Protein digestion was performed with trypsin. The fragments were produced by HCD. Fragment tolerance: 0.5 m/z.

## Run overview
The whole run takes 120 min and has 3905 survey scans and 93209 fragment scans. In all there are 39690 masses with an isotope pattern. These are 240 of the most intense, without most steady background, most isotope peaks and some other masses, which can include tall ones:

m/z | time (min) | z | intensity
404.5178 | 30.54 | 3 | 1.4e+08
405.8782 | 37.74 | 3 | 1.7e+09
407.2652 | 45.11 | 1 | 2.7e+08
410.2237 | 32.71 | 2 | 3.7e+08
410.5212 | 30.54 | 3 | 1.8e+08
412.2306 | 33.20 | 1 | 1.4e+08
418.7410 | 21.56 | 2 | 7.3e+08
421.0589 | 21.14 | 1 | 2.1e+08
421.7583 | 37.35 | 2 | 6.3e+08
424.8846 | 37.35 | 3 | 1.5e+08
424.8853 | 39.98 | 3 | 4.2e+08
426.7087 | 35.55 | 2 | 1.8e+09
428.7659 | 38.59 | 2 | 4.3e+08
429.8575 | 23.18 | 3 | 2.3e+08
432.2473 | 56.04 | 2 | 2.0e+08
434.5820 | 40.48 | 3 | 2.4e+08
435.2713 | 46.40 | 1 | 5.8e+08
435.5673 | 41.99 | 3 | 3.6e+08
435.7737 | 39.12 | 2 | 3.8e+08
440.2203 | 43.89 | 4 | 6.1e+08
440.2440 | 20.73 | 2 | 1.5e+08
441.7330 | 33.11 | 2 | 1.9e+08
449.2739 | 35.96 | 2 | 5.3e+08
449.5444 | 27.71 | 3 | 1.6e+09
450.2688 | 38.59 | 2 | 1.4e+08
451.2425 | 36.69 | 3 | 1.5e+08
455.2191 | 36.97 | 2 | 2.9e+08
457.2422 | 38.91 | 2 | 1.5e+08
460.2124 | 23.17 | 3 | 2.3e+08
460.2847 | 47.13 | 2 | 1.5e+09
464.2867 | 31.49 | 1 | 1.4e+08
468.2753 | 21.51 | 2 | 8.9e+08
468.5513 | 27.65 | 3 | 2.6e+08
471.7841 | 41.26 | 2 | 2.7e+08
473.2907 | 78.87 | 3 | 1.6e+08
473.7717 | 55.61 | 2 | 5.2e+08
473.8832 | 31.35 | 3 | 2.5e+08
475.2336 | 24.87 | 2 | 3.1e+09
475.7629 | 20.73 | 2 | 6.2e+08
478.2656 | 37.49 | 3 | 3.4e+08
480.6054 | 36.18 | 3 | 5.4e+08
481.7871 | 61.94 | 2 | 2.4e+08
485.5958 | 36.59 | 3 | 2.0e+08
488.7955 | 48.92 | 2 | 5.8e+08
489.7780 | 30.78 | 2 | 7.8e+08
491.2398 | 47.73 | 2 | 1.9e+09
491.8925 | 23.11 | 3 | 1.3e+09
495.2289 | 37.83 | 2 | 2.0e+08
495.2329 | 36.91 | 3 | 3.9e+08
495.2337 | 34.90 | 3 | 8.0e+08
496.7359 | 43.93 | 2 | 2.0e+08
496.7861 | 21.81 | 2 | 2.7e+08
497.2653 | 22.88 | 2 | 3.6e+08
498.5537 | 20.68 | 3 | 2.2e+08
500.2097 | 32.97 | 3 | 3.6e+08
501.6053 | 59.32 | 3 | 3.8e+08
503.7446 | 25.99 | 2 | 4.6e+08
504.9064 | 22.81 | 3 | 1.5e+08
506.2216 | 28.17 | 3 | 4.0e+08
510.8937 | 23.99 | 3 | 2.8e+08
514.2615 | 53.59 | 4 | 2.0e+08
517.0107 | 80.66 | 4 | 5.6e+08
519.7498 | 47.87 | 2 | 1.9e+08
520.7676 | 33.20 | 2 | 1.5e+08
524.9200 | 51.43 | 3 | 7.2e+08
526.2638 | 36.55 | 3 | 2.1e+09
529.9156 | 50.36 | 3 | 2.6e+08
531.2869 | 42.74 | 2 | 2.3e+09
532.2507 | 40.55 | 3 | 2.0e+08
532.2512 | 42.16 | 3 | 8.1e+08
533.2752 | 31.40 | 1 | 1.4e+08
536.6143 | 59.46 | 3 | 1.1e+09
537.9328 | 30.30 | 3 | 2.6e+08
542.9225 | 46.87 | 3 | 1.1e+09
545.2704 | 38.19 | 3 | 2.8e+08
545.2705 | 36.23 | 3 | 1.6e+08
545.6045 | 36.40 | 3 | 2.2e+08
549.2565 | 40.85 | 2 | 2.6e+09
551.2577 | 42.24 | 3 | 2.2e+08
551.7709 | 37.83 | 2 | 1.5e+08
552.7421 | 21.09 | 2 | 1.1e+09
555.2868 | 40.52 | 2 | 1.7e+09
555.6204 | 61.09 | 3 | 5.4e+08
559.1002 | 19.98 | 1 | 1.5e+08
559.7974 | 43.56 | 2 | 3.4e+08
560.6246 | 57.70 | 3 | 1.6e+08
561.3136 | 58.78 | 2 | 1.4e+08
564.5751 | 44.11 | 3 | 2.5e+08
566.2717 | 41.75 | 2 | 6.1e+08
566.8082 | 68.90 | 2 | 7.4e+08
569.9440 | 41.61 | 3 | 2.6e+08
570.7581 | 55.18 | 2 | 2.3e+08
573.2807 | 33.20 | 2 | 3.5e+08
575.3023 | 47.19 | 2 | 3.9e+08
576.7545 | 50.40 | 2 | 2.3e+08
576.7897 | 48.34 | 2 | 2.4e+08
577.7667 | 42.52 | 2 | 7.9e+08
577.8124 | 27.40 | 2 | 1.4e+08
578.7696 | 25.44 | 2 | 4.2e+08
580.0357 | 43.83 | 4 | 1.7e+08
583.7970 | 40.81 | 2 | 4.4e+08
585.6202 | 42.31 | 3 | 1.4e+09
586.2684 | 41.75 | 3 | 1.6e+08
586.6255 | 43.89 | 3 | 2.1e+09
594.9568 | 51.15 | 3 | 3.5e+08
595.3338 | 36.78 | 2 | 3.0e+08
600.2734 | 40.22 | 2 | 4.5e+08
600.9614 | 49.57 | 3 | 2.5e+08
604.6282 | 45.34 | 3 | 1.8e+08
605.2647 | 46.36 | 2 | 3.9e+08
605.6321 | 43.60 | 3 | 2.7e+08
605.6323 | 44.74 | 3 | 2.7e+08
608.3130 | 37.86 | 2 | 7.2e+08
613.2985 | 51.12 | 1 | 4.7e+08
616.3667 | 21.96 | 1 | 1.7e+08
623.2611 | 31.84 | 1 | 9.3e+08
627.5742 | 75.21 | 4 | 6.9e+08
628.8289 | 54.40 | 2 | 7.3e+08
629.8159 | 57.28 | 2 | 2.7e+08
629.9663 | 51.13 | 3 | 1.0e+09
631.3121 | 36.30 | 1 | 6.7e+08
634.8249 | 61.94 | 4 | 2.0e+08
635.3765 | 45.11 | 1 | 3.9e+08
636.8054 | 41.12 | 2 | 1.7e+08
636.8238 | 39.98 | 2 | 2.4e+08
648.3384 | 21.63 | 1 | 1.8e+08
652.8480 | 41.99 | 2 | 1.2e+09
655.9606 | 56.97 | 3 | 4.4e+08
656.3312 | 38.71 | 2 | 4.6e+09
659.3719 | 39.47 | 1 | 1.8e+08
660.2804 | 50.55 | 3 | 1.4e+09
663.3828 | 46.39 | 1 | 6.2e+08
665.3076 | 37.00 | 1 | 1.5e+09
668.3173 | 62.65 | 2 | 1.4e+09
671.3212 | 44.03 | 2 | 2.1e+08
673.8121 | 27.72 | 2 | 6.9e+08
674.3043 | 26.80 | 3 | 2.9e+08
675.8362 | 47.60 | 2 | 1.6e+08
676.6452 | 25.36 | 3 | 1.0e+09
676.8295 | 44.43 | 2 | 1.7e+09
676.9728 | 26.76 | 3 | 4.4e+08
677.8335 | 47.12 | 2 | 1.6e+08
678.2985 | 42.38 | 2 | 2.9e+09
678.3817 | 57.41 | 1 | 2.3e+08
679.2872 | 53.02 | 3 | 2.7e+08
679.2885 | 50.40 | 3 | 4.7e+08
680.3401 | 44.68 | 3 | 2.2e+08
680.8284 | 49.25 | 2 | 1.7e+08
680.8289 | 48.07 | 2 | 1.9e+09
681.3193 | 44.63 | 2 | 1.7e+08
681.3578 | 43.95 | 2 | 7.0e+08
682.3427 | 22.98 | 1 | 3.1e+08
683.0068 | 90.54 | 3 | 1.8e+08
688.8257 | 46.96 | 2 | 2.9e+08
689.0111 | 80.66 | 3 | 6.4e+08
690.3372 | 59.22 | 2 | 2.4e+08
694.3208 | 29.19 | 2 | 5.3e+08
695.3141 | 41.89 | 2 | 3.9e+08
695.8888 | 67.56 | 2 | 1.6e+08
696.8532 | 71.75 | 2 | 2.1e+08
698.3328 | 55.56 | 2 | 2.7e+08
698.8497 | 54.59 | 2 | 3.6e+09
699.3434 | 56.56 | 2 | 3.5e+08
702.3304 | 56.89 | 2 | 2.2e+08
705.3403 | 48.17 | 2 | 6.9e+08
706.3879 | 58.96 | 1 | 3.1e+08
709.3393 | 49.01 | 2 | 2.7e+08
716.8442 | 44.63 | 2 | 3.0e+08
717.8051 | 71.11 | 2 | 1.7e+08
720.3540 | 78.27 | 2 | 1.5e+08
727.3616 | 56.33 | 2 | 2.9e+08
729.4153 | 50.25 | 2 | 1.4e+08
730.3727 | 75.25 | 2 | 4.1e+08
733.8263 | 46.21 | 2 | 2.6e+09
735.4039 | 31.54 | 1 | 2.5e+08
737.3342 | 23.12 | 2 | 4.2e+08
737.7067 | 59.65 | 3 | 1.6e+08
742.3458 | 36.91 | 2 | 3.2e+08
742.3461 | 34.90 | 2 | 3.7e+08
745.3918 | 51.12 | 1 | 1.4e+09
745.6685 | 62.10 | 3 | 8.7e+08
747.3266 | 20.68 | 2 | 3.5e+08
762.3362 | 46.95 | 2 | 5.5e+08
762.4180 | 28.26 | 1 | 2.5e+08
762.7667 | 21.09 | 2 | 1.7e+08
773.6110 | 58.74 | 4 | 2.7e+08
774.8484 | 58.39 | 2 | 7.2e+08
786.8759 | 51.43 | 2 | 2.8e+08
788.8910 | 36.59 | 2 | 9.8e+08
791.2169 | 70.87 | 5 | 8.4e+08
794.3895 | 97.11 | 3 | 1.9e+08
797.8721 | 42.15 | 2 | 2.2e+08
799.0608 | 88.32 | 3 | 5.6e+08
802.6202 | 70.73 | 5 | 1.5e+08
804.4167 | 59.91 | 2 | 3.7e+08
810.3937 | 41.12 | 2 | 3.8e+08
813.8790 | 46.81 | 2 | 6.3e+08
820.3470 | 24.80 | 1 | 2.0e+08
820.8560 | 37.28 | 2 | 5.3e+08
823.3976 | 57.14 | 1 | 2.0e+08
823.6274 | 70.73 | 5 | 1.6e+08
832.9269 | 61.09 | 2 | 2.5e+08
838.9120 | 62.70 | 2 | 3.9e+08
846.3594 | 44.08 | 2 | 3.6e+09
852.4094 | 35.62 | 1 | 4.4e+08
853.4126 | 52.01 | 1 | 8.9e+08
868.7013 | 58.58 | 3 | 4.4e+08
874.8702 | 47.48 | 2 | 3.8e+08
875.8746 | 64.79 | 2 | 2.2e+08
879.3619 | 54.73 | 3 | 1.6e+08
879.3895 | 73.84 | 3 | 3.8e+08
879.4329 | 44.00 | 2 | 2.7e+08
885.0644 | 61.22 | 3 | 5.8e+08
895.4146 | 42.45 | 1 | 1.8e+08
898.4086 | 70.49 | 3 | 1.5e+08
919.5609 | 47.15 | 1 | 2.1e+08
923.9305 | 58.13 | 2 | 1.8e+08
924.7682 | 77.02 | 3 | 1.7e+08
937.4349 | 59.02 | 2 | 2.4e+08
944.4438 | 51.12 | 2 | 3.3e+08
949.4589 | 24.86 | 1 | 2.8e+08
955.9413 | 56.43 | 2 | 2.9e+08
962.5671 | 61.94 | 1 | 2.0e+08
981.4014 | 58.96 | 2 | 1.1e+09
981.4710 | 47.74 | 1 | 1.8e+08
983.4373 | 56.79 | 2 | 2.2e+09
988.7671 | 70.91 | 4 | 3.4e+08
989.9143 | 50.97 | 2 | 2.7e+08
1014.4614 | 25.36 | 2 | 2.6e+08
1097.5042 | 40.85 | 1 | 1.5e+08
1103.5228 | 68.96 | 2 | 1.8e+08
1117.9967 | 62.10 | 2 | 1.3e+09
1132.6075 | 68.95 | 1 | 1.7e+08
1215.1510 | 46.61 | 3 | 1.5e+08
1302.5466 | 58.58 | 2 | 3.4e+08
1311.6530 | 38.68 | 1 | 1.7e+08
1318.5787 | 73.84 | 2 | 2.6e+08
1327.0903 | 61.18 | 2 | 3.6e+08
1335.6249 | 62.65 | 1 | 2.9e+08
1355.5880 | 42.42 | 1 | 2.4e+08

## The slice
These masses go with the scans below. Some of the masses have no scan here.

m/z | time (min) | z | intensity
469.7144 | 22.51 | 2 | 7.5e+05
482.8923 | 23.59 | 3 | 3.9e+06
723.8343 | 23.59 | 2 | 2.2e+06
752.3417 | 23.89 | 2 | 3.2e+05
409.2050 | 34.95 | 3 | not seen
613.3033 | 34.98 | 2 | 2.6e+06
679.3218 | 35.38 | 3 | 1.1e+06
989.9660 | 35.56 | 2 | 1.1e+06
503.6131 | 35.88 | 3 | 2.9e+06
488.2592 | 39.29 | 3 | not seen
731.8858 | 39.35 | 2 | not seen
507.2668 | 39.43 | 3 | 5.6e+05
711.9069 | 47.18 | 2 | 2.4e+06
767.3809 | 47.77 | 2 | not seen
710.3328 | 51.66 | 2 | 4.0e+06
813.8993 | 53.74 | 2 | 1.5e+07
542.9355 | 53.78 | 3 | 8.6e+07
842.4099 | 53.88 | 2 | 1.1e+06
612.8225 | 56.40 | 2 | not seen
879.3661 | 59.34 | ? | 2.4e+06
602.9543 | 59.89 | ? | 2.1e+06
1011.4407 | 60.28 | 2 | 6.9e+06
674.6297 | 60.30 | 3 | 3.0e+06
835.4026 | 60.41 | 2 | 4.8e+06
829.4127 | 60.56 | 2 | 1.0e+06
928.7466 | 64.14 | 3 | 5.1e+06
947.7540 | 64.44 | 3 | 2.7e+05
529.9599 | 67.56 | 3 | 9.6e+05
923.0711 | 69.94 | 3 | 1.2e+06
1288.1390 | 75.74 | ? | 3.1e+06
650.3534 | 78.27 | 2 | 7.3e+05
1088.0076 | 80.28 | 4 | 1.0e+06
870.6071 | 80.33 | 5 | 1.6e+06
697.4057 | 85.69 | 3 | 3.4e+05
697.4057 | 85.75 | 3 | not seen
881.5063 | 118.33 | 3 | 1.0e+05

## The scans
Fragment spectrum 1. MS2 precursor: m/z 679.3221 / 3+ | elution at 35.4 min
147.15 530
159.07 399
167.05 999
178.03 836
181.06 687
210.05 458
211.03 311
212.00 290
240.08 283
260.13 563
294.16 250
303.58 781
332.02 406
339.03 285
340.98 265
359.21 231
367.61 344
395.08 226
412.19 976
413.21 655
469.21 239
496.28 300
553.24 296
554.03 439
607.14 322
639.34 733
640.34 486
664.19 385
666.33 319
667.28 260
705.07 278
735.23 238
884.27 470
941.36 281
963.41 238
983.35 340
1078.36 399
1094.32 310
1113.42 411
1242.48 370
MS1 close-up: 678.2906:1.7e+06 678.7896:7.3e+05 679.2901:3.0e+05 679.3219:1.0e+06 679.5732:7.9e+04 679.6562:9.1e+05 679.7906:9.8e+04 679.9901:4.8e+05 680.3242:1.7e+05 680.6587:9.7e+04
Hits:
#1 QQTEHAVEGDC[Carbamidomethyl]DIH[Carbamidomethyl]VLK (prob. 65%)
Fragment matches:
147.15: y1
260.13: y2
359.21: y3
553.24: y4
666.33: y5
941.36: y7
1113.42: y9
1242.48: y10
240.08: b2-NH3
340.98: b3-NH3
469.21: b4-H2O
607.14: b5-NH3
339.03: b6-H2O++
963.41: b9-NH3

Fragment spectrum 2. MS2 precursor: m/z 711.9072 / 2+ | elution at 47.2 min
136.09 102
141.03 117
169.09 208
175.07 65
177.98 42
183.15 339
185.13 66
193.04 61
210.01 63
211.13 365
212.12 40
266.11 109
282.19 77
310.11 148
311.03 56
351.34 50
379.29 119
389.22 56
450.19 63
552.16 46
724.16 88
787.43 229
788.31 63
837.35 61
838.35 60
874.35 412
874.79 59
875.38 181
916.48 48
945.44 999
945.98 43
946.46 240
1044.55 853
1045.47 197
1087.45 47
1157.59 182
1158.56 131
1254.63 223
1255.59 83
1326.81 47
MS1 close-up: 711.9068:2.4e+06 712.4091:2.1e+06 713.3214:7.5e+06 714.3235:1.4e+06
Hits:
#1 PAPLVASGNQVTLR (prob. 99%)
Fragment matches:
175.07: y1
389.22: y3
787.43: y7
874.35: y8
945.44: y9
1044.55: y10
1157.59: y11
1254.63: y12
169.09: b2
266.11: b3
379.29: b4
141.03: a2
351.34: a4
450.19: a5
788.31: y7 13C
1045.47: y10 13C
1158.56: y11 13C
1255.59: y12 13C

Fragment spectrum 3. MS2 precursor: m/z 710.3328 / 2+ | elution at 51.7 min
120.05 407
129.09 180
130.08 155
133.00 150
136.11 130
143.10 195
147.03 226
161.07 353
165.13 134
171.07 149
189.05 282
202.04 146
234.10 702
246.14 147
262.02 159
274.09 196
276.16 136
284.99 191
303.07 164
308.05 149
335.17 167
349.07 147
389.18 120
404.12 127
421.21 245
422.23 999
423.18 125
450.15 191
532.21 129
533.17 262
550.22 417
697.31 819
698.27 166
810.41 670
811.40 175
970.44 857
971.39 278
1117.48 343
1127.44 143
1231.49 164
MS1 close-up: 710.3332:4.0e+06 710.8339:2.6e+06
Hits:
#1 TSNFC[Carbamidomethyl]LFQSTSK (prob. 99%)
Fragment matches:
147.03: y1
234.10: y2
335.17: y3
422.23: y4
550.22: y5
697.31: y6
349.07: y6++
810.41: y7
970.44: y8
1117.48: y9
1231.49: y10
189.05: b2
303.07: b3
450.15: b4
129.09: y1-H2O
404.12: y4-H2O
532.21: y5-H2O
533.17: y5-NH3
171.07: b2-H2O
284.99: b3-H2O
161.07: a2
120.05: F immonium
423.18: y4 13C
698.27: y6 13C
811.40: y7 13C
971.39: y8 13C

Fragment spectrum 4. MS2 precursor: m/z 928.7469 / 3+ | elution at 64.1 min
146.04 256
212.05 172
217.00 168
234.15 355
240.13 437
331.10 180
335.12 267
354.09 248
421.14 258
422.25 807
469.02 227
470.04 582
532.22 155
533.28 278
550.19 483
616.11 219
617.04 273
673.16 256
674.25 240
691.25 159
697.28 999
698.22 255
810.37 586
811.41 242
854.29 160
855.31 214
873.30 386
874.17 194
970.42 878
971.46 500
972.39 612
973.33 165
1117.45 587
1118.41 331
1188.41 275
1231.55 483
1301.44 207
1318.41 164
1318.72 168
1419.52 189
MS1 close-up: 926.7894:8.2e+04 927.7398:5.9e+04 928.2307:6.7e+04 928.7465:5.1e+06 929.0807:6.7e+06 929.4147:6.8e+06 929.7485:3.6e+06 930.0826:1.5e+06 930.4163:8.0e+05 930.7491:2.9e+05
Against scan 3, this peptide measures about 1364.57 Da heavier. Shared peaks include scan 3's y3, y4, y5, y6, y7, y8, y9 and y10.
Hits:
#1 QQDDFGKAVTDC[Carbamidomethyl]TSNFC[Carbamidomethyl]LFQSTSK (prob. 99%)
Fragment matches:
234.15: y2
335.12: y3
422.25: y4
212.05: y4++
550.19: y5
697.28: y6
810.37: y7
970.42: y8
1117.45: y9
1231.55: y10
1318.41: y11
1419.52: y12
691.25: b6
217.00: y2-NH3
532.22: y5-H2O
533.28: y5-NH3
1301.44: y11-NH3
354.09: b3-H2O
469.02: b4-H2O
673.16: b6-H2O
873.30: b8-NH3
972.39: b9-NH3
1188.41: b11-NH3
616.11: b5-H2O or y10++
698.22: y6 13C
811.41: y7 13C
874.17: b8-NH3 13C
971.46: y8 13C
973.33: b9-NH3 13C
1118.41: y9 13C

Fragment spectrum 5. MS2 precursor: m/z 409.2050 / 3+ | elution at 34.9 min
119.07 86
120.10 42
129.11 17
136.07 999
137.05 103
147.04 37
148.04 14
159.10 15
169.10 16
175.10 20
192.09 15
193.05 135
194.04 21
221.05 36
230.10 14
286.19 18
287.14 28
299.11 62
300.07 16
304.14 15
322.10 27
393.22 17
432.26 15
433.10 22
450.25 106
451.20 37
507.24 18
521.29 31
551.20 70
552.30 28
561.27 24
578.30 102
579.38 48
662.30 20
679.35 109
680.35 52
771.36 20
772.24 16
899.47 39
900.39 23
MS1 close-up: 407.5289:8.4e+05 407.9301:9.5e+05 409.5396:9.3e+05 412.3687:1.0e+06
Hits:
#1 YYGYTGAFRK (prob. 99%)
Fragment matches:
147.04: y1
450.25: y3
521.29: y4
578.30: y5
679.35: y6
899.47: y8
561.27: y5-NH3
662.30: y6-NH3
299.11: a2
193.05: b3++ or y5+++
136.07: Y immonium
451.20: y3 13C
579.38: y5 13C
680.35: y6 13C
900.39: y8 13C

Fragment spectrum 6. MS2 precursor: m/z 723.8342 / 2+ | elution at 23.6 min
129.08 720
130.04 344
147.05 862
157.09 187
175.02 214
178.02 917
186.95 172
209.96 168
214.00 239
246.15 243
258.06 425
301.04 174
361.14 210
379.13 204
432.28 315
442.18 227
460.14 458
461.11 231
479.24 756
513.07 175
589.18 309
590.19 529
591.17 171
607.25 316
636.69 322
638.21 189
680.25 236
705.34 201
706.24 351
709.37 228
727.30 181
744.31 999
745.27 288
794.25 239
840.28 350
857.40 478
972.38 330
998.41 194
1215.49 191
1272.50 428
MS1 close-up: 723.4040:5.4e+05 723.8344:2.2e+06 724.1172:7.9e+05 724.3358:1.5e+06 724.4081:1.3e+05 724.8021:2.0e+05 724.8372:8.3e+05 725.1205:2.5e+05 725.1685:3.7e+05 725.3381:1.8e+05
Hits:
#1 SSGGGEDIHQGFQK (prob. 99%)
Fragment matches:
479.24: y4
607.25: y5
744.31: y6
857.40: y7
972.38: y8
1215.49: y11
1272.50: y12
636.69: y12++
680.25: y13++
175.02: b2
590.19: b7
840.28: b9
513.07: b11++
129.08: y1-H2O
258.06: y2-NH3
589.18: y5-H2O
727.30: y6-NH3
157.09: b2-H2O
214.00: b3-H2O
147.05: y1 or a2
591.17: b7 13C
745.27: y6 13C

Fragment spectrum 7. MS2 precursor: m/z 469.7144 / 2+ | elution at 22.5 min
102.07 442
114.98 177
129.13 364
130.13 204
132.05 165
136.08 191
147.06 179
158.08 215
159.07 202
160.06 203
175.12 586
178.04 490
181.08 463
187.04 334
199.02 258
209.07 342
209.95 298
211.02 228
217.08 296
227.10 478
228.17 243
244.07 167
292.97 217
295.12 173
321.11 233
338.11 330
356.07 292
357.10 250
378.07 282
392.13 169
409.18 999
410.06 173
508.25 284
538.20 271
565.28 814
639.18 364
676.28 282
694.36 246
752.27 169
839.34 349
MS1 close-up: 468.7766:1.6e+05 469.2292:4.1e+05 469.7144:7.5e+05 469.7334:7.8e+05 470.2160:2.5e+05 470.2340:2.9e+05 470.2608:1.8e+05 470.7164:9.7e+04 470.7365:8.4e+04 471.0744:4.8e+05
Hits:
#1 EDEGVAYR (prob. 99%)
Fragment matches:
175.12: y1
338.11: y2
409.18: y3
508.25: y4
565.28: y5
694.36: y6
158.08: y1-NH3
321.11: y2-NH3
392.13: y3-NH3
676.28: y6-H2O
227.10: b2-H2O
356.07: b3-H2O
102.07: a1
217.08: a2
136.08: Y immonium
410.06: y3 13C

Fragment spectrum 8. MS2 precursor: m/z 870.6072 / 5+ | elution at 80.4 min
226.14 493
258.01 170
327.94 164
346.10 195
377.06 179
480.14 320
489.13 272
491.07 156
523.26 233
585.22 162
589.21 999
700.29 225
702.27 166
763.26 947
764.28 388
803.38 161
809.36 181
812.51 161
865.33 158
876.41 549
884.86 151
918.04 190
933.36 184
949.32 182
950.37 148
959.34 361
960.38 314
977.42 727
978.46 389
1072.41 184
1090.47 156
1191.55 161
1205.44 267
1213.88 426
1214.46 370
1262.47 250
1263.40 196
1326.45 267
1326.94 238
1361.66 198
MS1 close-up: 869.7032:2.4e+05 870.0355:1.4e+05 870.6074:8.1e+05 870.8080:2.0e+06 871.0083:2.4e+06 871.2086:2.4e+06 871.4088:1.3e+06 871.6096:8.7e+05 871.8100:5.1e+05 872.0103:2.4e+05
Hits:
#1 RPC[Carbamidomethyl]FSDLTLDETYVPKPFDGESFTFHADIC[Carbamidomethyl]TLPDTEK (prob. 90%)
Fragment matches:
377.06: y3
589.21: y5
702.27: y6
803.38: y7
1191.55: y10
1262.47: y11
700.29: y12++
1213.88: y21++
1326.45: y23++
884.86: y23+++
918.04: y24+++
763.26: b6
876.41: b7
977.42: b8
489.13: b8++
1090.47: b9
258.01: y2-H2O
959.34: b8-H2O
1072.41: b9-H2O
226.14: a2
764.28: b6 13C
978.46: b8 13C
1263.40: y11 13C

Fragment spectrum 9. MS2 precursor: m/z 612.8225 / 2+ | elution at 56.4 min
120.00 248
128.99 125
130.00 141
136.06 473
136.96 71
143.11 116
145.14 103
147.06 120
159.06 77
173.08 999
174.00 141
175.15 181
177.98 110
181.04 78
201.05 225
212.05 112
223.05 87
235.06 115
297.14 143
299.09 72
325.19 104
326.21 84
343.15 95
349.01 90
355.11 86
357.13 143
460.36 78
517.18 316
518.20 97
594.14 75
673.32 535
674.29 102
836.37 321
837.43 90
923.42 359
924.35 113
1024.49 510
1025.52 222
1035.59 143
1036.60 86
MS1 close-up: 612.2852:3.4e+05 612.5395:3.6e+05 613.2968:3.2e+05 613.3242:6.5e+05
Hits:
#1 SLTSYGVGWVR (prob. 99%)
Fragment matches:
175.15: y1
460.36: y3
517.18: y4
673.32: y6
836.37: y7
923.42: y8
1024.49: y9
201.05: b2
173.08: a2
136.06: Y immonium
159.06: W immonium
518.20: y4 13C
674.29: y6 13C
837.43: y7 13C
924.35: y8 13C
1025.52: y9 13C

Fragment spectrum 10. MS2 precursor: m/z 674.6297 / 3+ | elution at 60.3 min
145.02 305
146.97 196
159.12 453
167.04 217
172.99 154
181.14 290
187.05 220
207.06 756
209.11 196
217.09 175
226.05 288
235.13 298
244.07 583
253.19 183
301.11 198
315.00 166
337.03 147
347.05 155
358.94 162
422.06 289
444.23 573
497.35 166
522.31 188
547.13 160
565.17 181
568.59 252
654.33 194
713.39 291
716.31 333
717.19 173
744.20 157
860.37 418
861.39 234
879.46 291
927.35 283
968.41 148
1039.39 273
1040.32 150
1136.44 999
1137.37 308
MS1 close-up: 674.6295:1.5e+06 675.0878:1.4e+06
Hits:
#1 SFFSASC[Carbamidomethyl]VPC[Carbamidomethyl]ADQSSFPK (prob. 99%)
Fragment matches:
146.97: y1
244.07: y2
565.17: y5
347.05: y6++
879.46: y8
1039.39: y9
1136.44: y10
568.59: y10++
968.41: y17++
235.13: b2
226.05: y2-H2O
217.09: b2-H2O
522.31: b5-H2O
207.06: a2
1040.32: y9 13C
1137.37: y10 13C

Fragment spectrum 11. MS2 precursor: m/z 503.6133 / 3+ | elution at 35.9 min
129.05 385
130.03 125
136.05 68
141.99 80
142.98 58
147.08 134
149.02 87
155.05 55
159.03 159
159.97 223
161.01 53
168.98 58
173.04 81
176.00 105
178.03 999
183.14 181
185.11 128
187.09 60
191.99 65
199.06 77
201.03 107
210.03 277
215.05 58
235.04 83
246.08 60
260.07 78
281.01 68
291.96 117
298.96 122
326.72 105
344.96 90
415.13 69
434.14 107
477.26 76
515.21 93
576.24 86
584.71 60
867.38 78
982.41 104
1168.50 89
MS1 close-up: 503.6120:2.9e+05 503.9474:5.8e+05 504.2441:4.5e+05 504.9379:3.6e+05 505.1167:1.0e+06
Hits:
#1 KVLSVDGPHVAC[Carbamidomethyl]VK (prob. 99%)
Fragment matches:
147.08: y1
246.08: y2
477.26: y4
576.24: y5
867.38: y8
434.14: y8++
982.41: y9
1168.50: y11
584.71: y11++
344.96: b10+++
129.05: y1-H2O
210.03: b2-H2O

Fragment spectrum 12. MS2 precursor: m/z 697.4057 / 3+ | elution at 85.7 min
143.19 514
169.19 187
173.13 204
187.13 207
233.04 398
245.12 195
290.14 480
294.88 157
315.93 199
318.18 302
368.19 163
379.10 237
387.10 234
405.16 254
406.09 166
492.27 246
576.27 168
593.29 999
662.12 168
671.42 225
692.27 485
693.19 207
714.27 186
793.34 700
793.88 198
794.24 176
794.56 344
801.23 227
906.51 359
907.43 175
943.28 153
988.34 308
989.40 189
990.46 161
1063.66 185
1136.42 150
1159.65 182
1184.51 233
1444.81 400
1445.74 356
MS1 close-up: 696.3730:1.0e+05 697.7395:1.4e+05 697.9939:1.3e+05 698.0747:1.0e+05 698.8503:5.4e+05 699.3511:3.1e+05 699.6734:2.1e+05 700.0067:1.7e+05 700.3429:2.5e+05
Hits:
#1 [Carbamidomethyl]-LFSLKPTSGPVLTVTLFGR (prob. 70%)
Fragment matches:
379.10: y3
492.27: y4
593.29: y5
692.27: y6
793.34: y7
906.51: y8
1159.65: y11
1444.81: y14
318.18: b2
405.16: b3
988.34: b9
1184.51: b11
576.27: y5-NH3
387.10: b3-H2O
143.19: a1
290.14: a2
693.19: y6 13C
907.43: y8 13C
989.40: b9 13C
1445.74: y14 13C

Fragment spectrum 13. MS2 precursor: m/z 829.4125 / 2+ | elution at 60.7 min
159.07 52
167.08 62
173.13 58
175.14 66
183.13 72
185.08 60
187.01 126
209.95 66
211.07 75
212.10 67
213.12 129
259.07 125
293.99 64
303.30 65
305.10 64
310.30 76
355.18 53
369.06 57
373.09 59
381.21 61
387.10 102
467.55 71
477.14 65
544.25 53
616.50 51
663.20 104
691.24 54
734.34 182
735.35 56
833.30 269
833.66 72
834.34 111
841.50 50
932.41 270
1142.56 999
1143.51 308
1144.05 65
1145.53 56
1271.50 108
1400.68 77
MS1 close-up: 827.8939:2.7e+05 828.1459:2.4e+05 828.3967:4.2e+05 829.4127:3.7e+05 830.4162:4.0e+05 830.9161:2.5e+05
Hits:
#1 AGEEEPLVVAWSTNR (prob. 99%)
Fragment matches:
175.14: y1
477.14: y4
663.20: y5
734.34: y6
833.30: y7
932.41: y8
1142.56: y10
1271.50: y11
1400.68: y12
387.10: b4
373.09: y3-NH3
369.06: b4-H2O
159.07: W immonium
735.35: y6 13C
1143.51: y10 13C

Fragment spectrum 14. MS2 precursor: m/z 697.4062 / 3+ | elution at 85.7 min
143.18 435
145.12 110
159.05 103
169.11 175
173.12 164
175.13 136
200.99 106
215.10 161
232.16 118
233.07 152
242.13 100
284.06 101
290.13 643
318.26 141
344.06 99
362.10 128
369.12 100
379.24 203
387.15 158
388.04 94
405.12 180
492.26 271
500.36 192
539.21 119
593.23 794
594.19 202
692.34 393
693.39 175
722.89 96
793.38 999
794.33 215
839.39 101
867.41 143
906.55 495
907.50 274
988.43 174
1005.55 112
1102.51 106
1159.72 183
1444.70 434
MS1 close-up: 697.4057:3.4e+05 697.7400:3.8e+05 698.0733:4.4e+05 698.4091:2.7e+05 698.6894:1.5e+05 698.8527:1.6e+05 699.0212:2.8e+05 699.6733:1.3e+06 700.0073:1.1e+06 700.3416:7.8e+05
Hits:
#1 [Carbamidomethyl]-LFSLKPTSGPVLTVTLFGR (prob. 75%)
Fragment matches:
175.13: y1
232.16: y2
379.24: y3
492.26: y4
593.23: y5
692.34: y6
793.38: y7
906.55: y8
1005.55: y9
1102.51: y10
1159.72: y11
1444.70: y14
722.89: y14++
318.26: b2
405.12: b3
988.43: b9
215.10: y2-NH3
362.10: y3-NH3
387.15: b3-H2O
500.36: b4-H2O
143.18: a1
290.13: a2
594.19: y5 13C
693.39: y6 13C
794.33: y7 13C
907.50: y8 13C

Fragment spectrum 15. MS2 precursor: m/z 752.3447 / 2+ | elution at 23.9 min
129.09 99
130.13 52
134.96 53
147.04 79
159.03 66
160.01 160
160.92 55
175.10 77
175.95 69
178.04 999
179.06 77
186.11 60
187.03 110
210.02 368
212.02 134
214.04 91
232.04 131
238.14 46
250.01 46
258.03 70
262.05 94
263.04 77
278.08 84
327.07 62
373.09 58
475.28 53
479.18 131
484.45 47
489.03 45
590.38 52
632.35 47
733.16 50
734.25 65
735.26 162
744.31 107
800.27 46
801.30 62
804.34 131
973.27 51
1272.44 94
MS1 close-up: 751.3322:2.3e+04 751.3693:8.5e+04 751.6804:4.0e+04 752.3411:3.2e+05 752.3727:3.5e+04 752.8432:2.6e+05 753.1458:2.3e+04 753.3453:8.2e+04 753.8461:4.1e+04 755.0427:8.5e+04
Hits: unknown

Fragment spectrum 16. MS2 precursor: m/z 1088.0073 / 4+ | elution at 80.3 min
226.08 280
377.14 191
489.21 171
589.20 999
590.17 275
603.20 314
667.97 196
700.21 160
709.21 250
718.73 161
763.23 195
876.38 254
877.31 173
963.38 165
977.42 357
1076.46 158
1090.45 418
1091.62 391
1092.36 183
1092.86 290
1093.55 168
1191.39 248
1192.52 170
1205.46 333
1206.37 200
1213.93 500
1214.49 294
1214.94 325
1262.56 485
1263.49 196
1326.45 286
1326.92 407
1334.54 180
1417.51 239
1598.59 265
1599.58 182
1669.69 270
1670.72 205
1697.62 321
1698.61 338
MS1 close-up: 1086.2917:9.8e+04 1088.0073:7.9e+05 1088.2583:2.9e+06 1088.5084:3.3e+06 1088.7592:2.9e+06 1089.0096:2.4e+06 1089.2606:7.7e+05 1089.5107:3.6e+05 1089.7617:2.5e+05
Same neutral mass as scan 8, at another charge and at about the same time. The peaks in common include that scan's b9, y3, y5, y10, y11, y12++, y21++ and y23++.
Hits:
#1 RPC[Carbamidomethyl]FSDLTLDETYVPKPFDGESFTFHADIC[Carbamidomethyl]TLPDTEK (prob. 99%)
Fragment matches:
377.14: y3
589.20: y5
963.38: y8
1076.46: y9
1191.39: y10
1262.56: y11
700.21: y12++
1092.36: y19++
1213.93: y21++
1326.92: y23++
763.23: b6
876.38: b7
977.42: b8
489.21: b8++
1090.45: b9
1205.46: b10
603.20: b10++
1334.54: b11
667.97: b11++
718.73: b12++
1598.59: b13
1697.62: b14
1417.51: b12-H2O
709.21: b12-H2O++
226.08: a2
1669.69: a14
590.17: y5 13C
877.31: b7 13C
1192.52: y10 13C
1206.37: b10 13C
1263.49: y11 13C
1599.58: b13 13C
1698.61: b14 13C

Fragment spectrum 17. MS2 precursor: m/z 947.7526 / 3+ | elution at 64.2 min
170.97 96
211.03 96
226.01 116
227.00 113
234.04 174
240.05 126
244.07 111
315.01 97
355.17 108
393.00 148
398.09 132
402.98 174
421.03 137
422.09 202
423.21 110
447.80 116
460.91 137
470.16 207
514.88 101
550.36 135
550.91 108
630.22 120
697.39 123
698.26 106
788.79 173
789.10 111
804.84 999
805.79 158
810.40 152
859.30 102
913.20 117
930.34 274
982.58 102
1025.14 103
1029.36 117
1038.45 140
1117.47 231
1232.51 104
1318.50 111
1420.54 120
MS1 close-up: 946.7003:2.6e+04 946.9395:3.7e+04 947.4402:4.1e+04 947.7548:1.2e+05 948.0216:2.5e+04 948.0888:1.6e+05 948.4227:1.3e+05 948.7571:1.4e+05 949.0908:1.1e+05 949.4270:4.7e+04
Hits:
#1 QQDDFGK[Carbamidomethyl]AVTDC[Carbamidomethyl]TSNFC[Carbamidomethyl]LFQSTSK (prob. 30%)
Fragment matches:
234.04: y2
422.09: y4
550.36: y5
697.39: y6
810.40: y7
1117.47: y9
1318.50: y11
244.07: b4++
240.05: b2-NH3
355.17: b3-NH3
470.16: b4-NH3
859.30: b7-NH3
930.34: b8-NH3
1029.36: b9-NH3

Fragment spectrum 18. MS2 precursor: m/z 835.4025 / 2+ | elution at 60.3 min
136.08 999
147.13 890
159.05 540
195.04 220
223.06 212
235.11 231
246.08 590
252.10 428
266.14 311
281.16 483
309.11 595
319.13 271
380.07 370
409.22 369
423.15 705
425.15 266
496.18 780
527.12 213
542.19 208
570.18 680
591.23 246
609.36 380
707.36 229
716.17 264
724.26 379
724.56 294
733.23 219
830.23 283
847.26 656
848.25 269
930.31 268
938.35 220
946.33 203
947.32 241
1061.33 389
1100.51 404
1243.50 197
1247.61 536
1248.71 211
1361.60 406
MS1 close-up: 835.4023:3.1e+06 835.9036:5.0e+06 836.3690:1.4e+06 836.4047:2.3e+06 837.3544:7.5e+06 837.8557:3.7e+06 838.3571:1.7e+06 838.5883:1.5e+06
Hits:
#1 [Carbamyl]-AGHNFYNVDLSYVK (prob. 85%)
Fragment matches:
147.13: y1
246.08: y2
409.22: y3
496.18: y4
609.36: y5
724.26: y6
1100.51: y9
1247.61: y10
1361.60: y11
309.11: b3
423.15: b4
570.18: b5
733.23: b6
847.26: b7
946.33: b8
1061.33: b9
591.23: y5-H2O
707.36: y6-NH3
716.17: b6-NH3
830.23: b7-NH3
1243.50: b11-H2O
281.16: a3
542.19: a5
136.08: Y immonium
848.25: b7 13C
1248.71: y10 13C

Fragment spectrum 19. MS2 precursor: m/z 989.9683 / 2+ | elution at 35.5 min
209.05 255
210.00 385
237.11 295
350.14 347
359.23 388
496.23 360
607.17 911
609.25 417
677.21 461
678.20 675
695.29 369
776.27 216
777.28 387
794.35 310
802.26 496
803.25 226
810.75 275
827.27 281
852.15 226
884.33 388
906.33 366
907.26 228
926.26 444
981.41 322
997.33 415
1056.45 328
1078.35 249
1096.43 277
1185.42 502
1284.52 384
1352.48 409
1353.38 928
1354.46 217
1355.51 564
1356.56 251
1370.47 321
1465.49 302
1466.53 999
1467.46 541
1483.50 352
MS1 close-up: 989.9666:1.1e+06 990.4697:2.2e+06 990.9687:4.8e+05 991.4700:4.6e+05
Hits:
#1 QQTEHAVEGDC[Carbamidomethyl]DIHVLK (prob. 99%)
Fragment matches:
359.23: y3
496.23: y4
609.25: y5
884.33: y7
1056.45: y9
1185.42: y10
1284.52: y11
1355.51: y12
695.29: b6
794.35: b7
1370.47: b12
1483.50: b13
810.75: b14++
607.17: b5-NH3
677.21: b6-H2O
776.27: b7-H2O
777.28: b7-NH3
906.33: b8-NH3
1078.35: b10-NH3
1353.38: b12-NH3
1465.49: b13-H2O
1466.53: b13-NH3
678.20: b6-NH3 or y12++
907.26: b8-NH3 13C
1354.46: b12-NH3 13C
1356.56: y12 13C
1467.46: b13-NH3 13C

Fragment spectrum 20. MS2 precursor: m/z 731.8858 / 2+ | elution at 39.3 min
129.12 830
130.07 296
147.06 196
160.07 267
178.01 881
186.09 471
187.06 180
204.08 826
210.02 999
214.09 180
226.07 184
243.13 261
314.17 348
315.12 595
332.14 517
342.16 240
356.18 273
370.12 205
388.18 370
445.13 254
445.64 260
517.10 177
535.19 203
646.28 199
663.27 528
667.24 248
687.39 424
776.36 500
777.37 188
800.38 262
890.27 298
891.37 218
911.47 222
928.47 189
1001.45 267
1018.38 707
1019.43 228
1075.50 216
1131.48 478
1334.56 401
Hits:
#1 KGSDFQLNQLQGK (prob. 99%)
Fragment matches:
147.06: y1
204.08: y2
332.14: y3
445.13: y4
687.39: y6
800.38: y7
928.47: y8
1075.50: y9
1334.56: y12
186.09: b2
388.18: b4
535.19: b5
663.27: b6
776.36: b7
890.27: b8
445.64: b8++
1018.38: b9
1131.48: b10
129.12: y1-H2O
314.17: y3-H2O
315.12: y3-NH3
911.47: y8-NH3
370.12: b4-H2O
517.10: b5-H2O
646.28: b6-NH3
1001.45: b9-NH3
777.37: b7 13C
891.37: b8 13C
1019.43: b9 13C

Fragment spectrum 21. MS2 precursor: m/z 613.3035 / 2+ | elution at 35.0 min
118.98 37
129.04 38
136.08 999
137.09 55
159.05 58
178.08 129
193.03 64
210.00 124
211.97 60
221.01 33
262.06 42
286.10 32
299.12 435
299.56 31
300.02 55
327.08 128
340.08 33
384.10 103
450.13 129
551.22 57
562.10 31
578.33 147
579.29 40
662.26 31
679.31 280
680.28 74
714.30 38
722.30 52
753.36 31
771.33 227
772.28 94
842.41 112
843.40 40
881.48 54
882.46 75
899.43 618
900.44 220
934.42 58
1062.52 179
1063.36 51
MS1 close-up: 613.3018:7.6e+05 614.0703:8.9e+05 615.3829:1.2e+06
The same neutral mass as scan 5, at another charge and at about the same time. Recurring here: scan 5's y5, y6 and y8.
Hits:
#1 YYGYTGAFRK (prob. 99%)
Fragment matches:
578.33: y5
679.31: y6
340.08: y6++
842.41: y7
899.43: y8
1062.52: y9
327.08: b2
384.10: b3
129.04: y1-H2O
286.10: y2-NH3
662.26: y6-NH3
881.48: y8-H2O
882.46: y8-NH3
299.12: a2
450.13: y3 or y8++
579.29: y5 13C
680.28: y6 13C
843.40: y7 13C
900.44: y8 13C
1063.36: y9 13C

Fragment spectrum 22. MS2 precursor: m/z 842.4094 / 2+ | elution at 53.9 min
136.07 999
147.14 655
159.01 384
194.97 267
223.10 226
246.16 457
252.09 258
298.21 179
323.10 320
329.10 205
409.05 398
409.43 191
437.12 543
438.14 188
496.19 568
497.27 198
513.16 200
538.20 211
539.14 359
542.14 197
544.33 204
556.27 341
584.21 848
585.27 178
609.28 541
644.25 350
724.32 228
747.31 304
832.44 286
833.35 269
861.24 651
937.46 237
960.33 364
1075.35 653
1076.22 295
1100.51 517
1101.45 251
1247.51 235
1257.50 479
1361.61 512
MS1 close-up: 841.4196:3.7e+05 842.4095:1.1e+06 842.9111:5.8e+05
Relative to scan 18, the neutral mass is about 14.01 Da heavier. Shared peaks include that scan's y2, y3, y4, y5, y6, y9, y10 and y11. Shifted by that mass: that scan's b3 to 323.10, b4 to 437.12, b5 to 584.21, b6 to 747.31, b7 to 861.24.
Hits:
#1 [Carbamidomethyl]-AGHNFYNVDLSYVK (prob. 55%)
#2 AGH[Carbamidomethyl]NFYNVDLSYVK (prob. 20%)
The fragments leave the site open.
Fragment matches (best match):
147.14: y1
246.16: y2
409.05: y3
496.19: y4
609.28: y5
724.32: y6
937.46: y8
1100.51: y9
1247.51: y10
1361.61: y11
323.10: b3
437.12: b4
584.21: b5
747.31: b6
861.24: b7
960.33: b8
1075.35: b9
538.20: b9++
1257.50: b11-H2O
136.07: Y immonium
438.14: b4 13C
497.27: y4 13C
585.27: b5 13C
1076.22: b9 13C
1101.45: y9 13C

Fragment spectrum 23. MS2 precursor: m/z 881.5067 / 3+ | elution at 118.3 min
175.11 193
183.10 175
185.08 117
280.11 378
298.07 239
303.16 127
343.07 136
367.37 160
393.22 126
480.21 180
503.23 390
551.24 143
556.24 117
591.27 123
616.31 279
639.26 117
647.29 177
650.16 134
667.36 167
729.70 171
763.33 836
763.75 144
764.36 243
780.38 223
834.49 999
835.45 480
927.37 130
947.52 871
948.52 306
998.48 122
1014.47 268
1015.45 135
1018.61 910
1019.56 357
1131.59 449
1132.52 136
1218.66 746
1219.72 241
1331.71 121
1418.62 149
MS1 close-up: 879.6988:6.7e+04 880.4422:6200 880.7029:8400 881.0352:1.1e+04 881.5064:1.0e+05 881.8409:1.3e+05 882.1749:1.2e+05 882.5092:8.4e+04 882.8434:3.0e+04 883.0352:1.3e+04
Hits:
#1 NPNKNVIFSPLSISIALAFLSLGAR (prob. 99%)
Fragment matches:
175.11: y1
303.16: y3
503.23: y5
616.31: y6
763.33: y7
834.49: y8
947.52: y9
1018.61: y10
1131.59: y11
1218.66: y12
1331.71: y13
667.36: b6
780.38: b7
927.37: b8
1014.47: b9
556.24: b10++
551.24: b5-NH3
647.29: b12-H2O++
298.07: a3
639.26: a6
835.45: y8 13C
948.52: y9 13C
1015.45: b9 13C
1019.56: y10 13C
1132.52: y11 13C
1219.72: y12 13C

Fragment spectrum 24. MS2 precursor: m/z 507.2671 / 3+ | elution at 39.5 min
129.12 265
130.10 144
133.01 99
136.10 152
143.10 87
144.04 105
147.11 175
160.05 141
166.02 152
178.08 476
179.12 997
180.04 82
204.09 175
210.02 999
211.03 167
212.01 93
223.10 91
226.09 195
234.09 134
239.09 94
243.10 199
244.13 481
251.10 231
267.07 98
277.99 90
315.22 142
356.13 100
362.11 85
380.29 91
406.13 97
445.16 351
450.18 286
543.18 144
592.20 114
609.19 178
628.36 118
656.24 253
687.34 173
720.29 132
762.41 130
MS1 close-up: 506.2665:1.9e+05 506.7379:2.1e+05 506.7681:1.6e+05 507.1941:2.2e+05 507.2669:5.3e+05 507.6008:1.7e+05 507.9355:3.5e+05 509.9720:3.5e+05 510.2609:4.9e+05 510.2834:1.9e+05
Against scan 20, this peptide measures about 57.02 Da heavier. Recurring here: scan 20's y1 and y2. Shifted by that mass: scan 20's b2 to 243.10, b5 to 592.20, b6 to 720.29.
Hits:
#1 [Carbamidomethyl]-KGSDFQLNQLQGK (prob. 60%)
#2 KGSD[Carbamidomethyl]FQLNQLQGK (prob. 5%)
The fragments leave the site open.
Fragment matches (best match):
147.11: y1
204.09: y2
243.10: b2
592.20: b5
720.29: b6
226.09: b2-NH3
223.10: b4++ or y4++
445.16: b4 or y4
687.34: y6 or b12++

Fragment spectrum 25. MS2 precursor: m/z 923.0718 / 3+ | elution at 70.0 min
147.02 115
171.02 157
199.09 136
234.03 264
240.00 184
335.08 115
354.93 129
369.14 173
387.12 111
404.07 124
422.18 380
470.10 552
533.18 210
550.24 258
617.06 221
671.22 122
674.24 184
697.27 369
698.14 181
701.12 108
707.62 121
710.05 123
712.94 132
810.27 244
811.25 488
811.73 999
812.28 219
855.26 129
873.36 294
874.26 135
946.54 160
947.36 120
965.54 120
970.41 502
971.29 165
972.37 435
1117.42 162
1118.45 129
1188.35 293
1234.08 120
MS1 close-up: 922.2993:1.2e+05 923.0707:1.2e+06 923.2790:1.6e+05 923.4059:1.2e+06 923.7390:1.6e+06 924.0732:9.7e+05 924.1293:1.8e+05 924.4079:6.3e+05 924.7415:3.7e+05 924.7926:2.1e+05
Compared with scan 4, this peptide measures about 17.03 Da lighter. Recurring here: scan 4's y2, y3, y4, y5, y6, y7, y8 and y9. Moved by the same mass: that scan's b6 to 674.24.
Hits:
#1 [Gln->pyro-Glu]-QQDDFGKAVTDC[Carbamidomethyl]TSNFC[Carbamidomethyl]LFQSTSK (prob. 99%)
Fragment matches:
147.02: y1
234.03: y2
335.08: y3
422.18: y4
550.24: y5
697.27: y6
810.27: y7
970.41: y8
1117.42: y9
240.00: b2
354.93: b3
470.10: b4
617.06: b5
674.24: b6
873.36: b8
972.37: b9
1188.35: b11
404.07: y4-H2O
533.18: y5-NH3
855.26: b8-H2O
698.14: y6 13C
874.26: b8 13C
971.29: y8 13C
1118.45: y9 13C

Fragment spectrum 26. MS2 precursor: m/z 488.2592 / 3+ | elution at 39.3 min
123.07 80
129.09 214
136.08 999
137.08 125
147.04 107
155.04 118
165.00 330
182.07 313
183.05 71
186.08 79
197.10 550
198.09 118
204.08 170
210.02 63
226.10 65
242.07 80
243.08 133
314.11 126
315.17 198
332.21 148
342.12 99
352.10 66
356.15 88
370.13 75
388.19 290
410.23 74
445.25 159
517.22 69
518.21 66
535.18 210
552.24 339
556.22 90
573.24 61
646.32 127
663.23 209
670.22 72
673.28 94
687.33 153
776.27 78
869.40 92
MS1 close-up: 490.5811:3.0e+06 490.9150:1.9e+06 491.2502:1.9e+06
Same neutral mass as scan 20, in a different charge state and at about the same time. Recurring here: that scan's b4, b5, b6, b7, y1, y2, y4 and y6.
Hits:
#1 KGSDFQLNQLQGK (prob. 99%)
Fragment matches:
147.04: y1
204.08: y2
445.25: y4
573.24: y5
687.33: y6
388.19: b4
535.18: b5
663.23: b6
776.27: b7
129.09: y1-H2O
314.11: y3-H2O
315.17: y3-NH3
556.22: y5-NH3
670.22: y6-NH3
370.13: b4-H2O
517.22: b5-H2O
332.21: y3 or b6++

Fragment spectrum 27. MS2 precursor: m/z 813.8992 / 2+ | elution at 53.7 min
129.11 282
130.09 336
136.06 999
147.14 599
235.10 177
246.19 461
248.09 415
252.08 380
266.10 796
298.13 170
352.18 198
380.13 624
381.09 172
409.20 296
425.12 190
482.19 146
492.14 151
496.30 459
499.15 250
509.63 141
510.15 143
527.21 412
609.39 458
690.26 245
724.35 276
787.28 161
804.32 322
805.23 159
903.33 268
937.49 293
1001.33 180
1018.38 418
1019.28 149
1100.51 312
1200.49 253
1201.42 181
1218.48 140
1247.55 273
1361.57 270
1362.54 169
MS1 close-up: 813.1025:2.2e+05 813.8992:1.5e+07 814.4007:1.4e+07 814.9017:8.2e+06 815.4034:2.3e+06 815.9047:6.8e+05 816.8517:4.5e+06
Compared with scan 18, the neutral mass is about 43.01 Da lighter. Shared peaks include that scan's y2, y3, y4, y5, y6, y9, y10 and y11. Moved by the same mass: scan 18's b3 to 266.10, b4 to 380.13, b5 to 527.21, b6 to 690.26, b7 to 804.32.
Hits:
#1 AGHNFYNVDLSYVK (prob. 99%)
Fragment matches:
147.14: y1
246.19: y2
409.20: y3
496.30: y4
609.39: y5
724.35: y6
937.49: y8
1100.51: y9
1247.55: y10
1361.57: y11
266.10: b3
380.13: b4
527.21: b5
690.26: b6
804.32: b7
903.33: b8
1018.38: b9
509.63: b9++
1218.48: b11
130.09: y1-NH3
248.09: b3-H2O
510.15: b5-NH3
787.28: b7-NH3
1001.33: b9-NH3
1200.49: b11-H2O
352.18: a4
499.15: a5
129.11: b2 or y1-H2O
136.06: Y immonium
381.09: b4 13C
805.23: b7 13C
1019.28: b9 13C
1201.42: b11-H2O 13C
1362.54: y11 13C

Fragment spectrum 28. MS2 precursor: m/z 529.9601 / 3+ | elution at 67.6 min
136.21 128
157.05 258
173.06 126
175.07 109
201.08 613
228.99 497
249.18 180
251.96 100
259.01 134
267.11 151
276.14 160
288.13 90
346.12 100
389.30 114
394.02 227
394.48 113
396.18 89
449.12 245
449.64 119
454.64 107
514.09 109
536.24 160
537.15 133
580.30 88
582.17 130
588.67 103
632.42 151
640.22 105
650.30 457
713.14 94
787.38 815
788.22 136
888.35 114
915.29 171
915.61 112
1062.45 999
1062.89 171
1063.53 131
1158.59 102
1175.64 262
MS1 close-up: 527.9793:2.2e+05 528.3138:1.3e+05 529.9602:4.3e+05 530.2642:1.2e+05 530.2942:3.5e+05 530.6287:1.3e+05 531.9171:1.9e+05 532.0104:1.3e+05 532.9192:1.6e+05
Hits:
#1 VEALIFQHNFLTR (prob. 99%)
Fragment matches:
175.07: y1
276.14: y2
389.30: y3
536.24: y4
650.30: y5
787.38: y6
394.02: y6++
915.29: y7
1062.45: y8
1175.64: y9
588.67: y9++
228.99: b2
157.05: y1-H2O
259.01: y2-NH3
1158.59: y9-NH3
201.08: a2
788.22: y6 13C

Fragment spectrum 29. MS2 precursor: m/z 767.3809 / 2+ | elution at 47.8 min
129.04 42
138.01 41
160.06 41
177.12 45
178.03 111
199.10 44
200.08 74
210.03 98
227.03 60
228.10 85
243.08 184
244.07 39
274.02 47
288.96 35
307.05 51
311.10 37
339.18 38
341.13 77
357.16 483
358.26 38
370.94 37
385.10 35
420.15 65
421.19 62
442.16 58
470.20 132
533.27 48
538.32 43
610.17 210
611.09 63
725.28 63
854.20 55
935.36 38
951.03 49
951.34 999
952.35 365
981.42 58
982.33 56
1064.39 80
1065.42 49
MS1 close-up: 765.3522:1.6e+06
Hits:
#1 IENLIPEDSGQYR (prob. 99%)
Fragment matches:
610.17: y5
725.28: y6
854.20: y7
951.34: y8
1064.39: y9
243.08: b2
357.16: b3
470.20: b4
339.18: b3-H2O
442.16: a4
358.26: b3 13C
611.09: y5 13C
952.35: y8 13C
1065.42: y9 13C

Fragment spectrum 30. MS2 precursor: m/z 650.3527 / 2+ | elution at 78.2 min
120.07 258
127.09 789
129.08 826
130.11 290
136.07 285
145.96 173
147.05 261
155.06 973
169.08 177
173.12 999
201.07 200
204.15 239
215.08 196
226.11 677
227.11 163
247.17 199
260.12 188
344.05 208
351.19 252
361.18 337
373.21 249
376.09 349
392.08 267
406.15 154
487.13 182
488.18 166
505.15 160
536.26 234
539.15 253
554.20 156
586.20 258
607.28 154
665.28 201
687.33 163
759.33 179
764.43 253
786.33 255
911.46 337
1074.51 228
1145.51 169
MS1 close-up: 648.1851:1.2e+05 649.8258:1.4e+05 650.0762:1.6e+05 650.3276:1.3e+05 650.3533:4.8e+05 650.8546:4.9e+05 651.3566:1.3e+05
Hits:
#1 GPAYFVEYLIK (prob. 99%)
Fragment matches:
147.05: y1
260.12: y2
373.21: y3
536.26: y4
665.28: y5
764.43: y6
911.46: y7
1074.51: y8
1145.51: y9
155.06: b2
226.11: b3
129.08: y1-H2O
127.09: a2
361.18: a4
607.28: a6
120.07: F immonium
136.07: Y immonium

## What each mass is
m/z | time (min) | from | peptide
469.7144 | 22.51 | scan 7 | EDEGVAYR
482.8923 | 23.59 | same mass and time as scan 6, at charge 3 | SSGGGEDIHQGFQK
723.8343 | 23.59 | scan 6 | SSGGGEDIHQGFQK
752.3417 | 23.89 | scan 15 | not assigned
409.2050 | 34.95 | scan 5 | YYGYTGAFRK
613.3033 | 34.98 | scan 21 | YYGYTGAFRK
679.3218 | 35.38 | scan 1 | QQTEHAVEGDC[Carbamidomethyl]DIH[Carbamidomethyl]VLK (uncertain)
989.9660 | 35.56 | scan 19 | QQTEHAVEGDC[Carbamidomethyl]DIHVLK
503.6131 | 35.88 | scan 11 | KVLSVDGPHVAC[Carbamidomethyl]VK
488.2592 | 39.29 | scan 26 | KGSDFQLNQLQGK
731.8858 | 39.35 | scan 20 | KGSDFQLNQLQGK
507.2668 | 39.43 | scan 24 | [Carbamidomethyl]-KGSDFQLNQLQGK (uncertain)
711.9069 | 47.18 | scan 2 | PAPLVASGNQVTLR
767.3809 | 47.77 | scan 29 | IENLIPEDSGQYR
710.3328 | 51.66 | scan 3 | TSNFC[Carbamidomethyl]LFQSTSK
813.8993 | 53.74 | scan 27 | AGHNFYNVDLSYVK
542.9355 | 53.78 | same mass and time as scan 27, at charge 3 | AGHNFYNVDLSYVK
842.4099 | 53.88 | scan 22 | [Carbamidomethyl]-AGHNFYNVDLSYVK (uncertain)
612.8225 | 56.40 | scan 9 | SLTSYGVGWVR
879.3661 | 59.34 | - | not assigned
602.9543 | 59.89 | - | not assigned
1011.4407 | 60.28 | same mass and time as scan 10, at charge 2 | SFFSASC[Carbamidomethyl]VPC[Carbamidomethyl]ADQSSFPK
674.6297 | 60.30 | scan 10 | SFFSASC[Carbamidomethyl]VPC[Carbamidomethyl]ADQSSFPK
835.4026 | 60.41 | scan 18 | [Carbamyl]-AGHNFYNVDLSYVK
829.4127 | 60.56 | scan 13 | AGEEEPLVVAWSTNR
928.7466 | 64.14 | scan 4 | QQDDFGKAVTDC[Carbamidomethyl]TSNFC[Carbamidomethyl]LFQSTSK
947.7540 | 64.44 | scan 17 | QQDDFGK[Carbamidomethyl]AVTDC[Carbamidomethyl]TSNFC[Carbamidomethyl]LFQSTSK (only a guess)
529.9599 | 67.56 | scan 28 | VEALIFQHNFLTR
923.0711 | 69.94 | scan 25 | [Gln->pyro-Glu]-QQDDFGKAVTDC[Carbamidomethyl]TSNFC[Carbamidomethyl]LFQSTSK
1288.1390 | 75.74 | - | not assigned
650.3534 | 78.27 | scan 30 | GPAYFVEYLIK
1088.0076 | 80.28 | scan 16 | RPC[Carbamidomethyl]FSDLTLDETYVPKPFDGESFTFHADIC[Carbamidomethyl]TLPDTEK
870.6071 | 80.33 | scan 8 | RPC[Carbamidomethyl]FSDLTLDETYVPKPFDGESFTFHADIC[Carbamidomethyl]TLPDTEK
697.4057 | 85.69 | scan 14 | [Carbamidomethyl]-LFSLKPTSGPVLTVTLFGR (uncertain)
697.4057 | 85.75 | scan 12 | [Carbamidomethyl]-LFSLKPTSGPVLTVTLFGR (uncertain)
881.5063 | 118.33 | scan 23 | NPNKNVIFSPLSISIALAFLSLGAR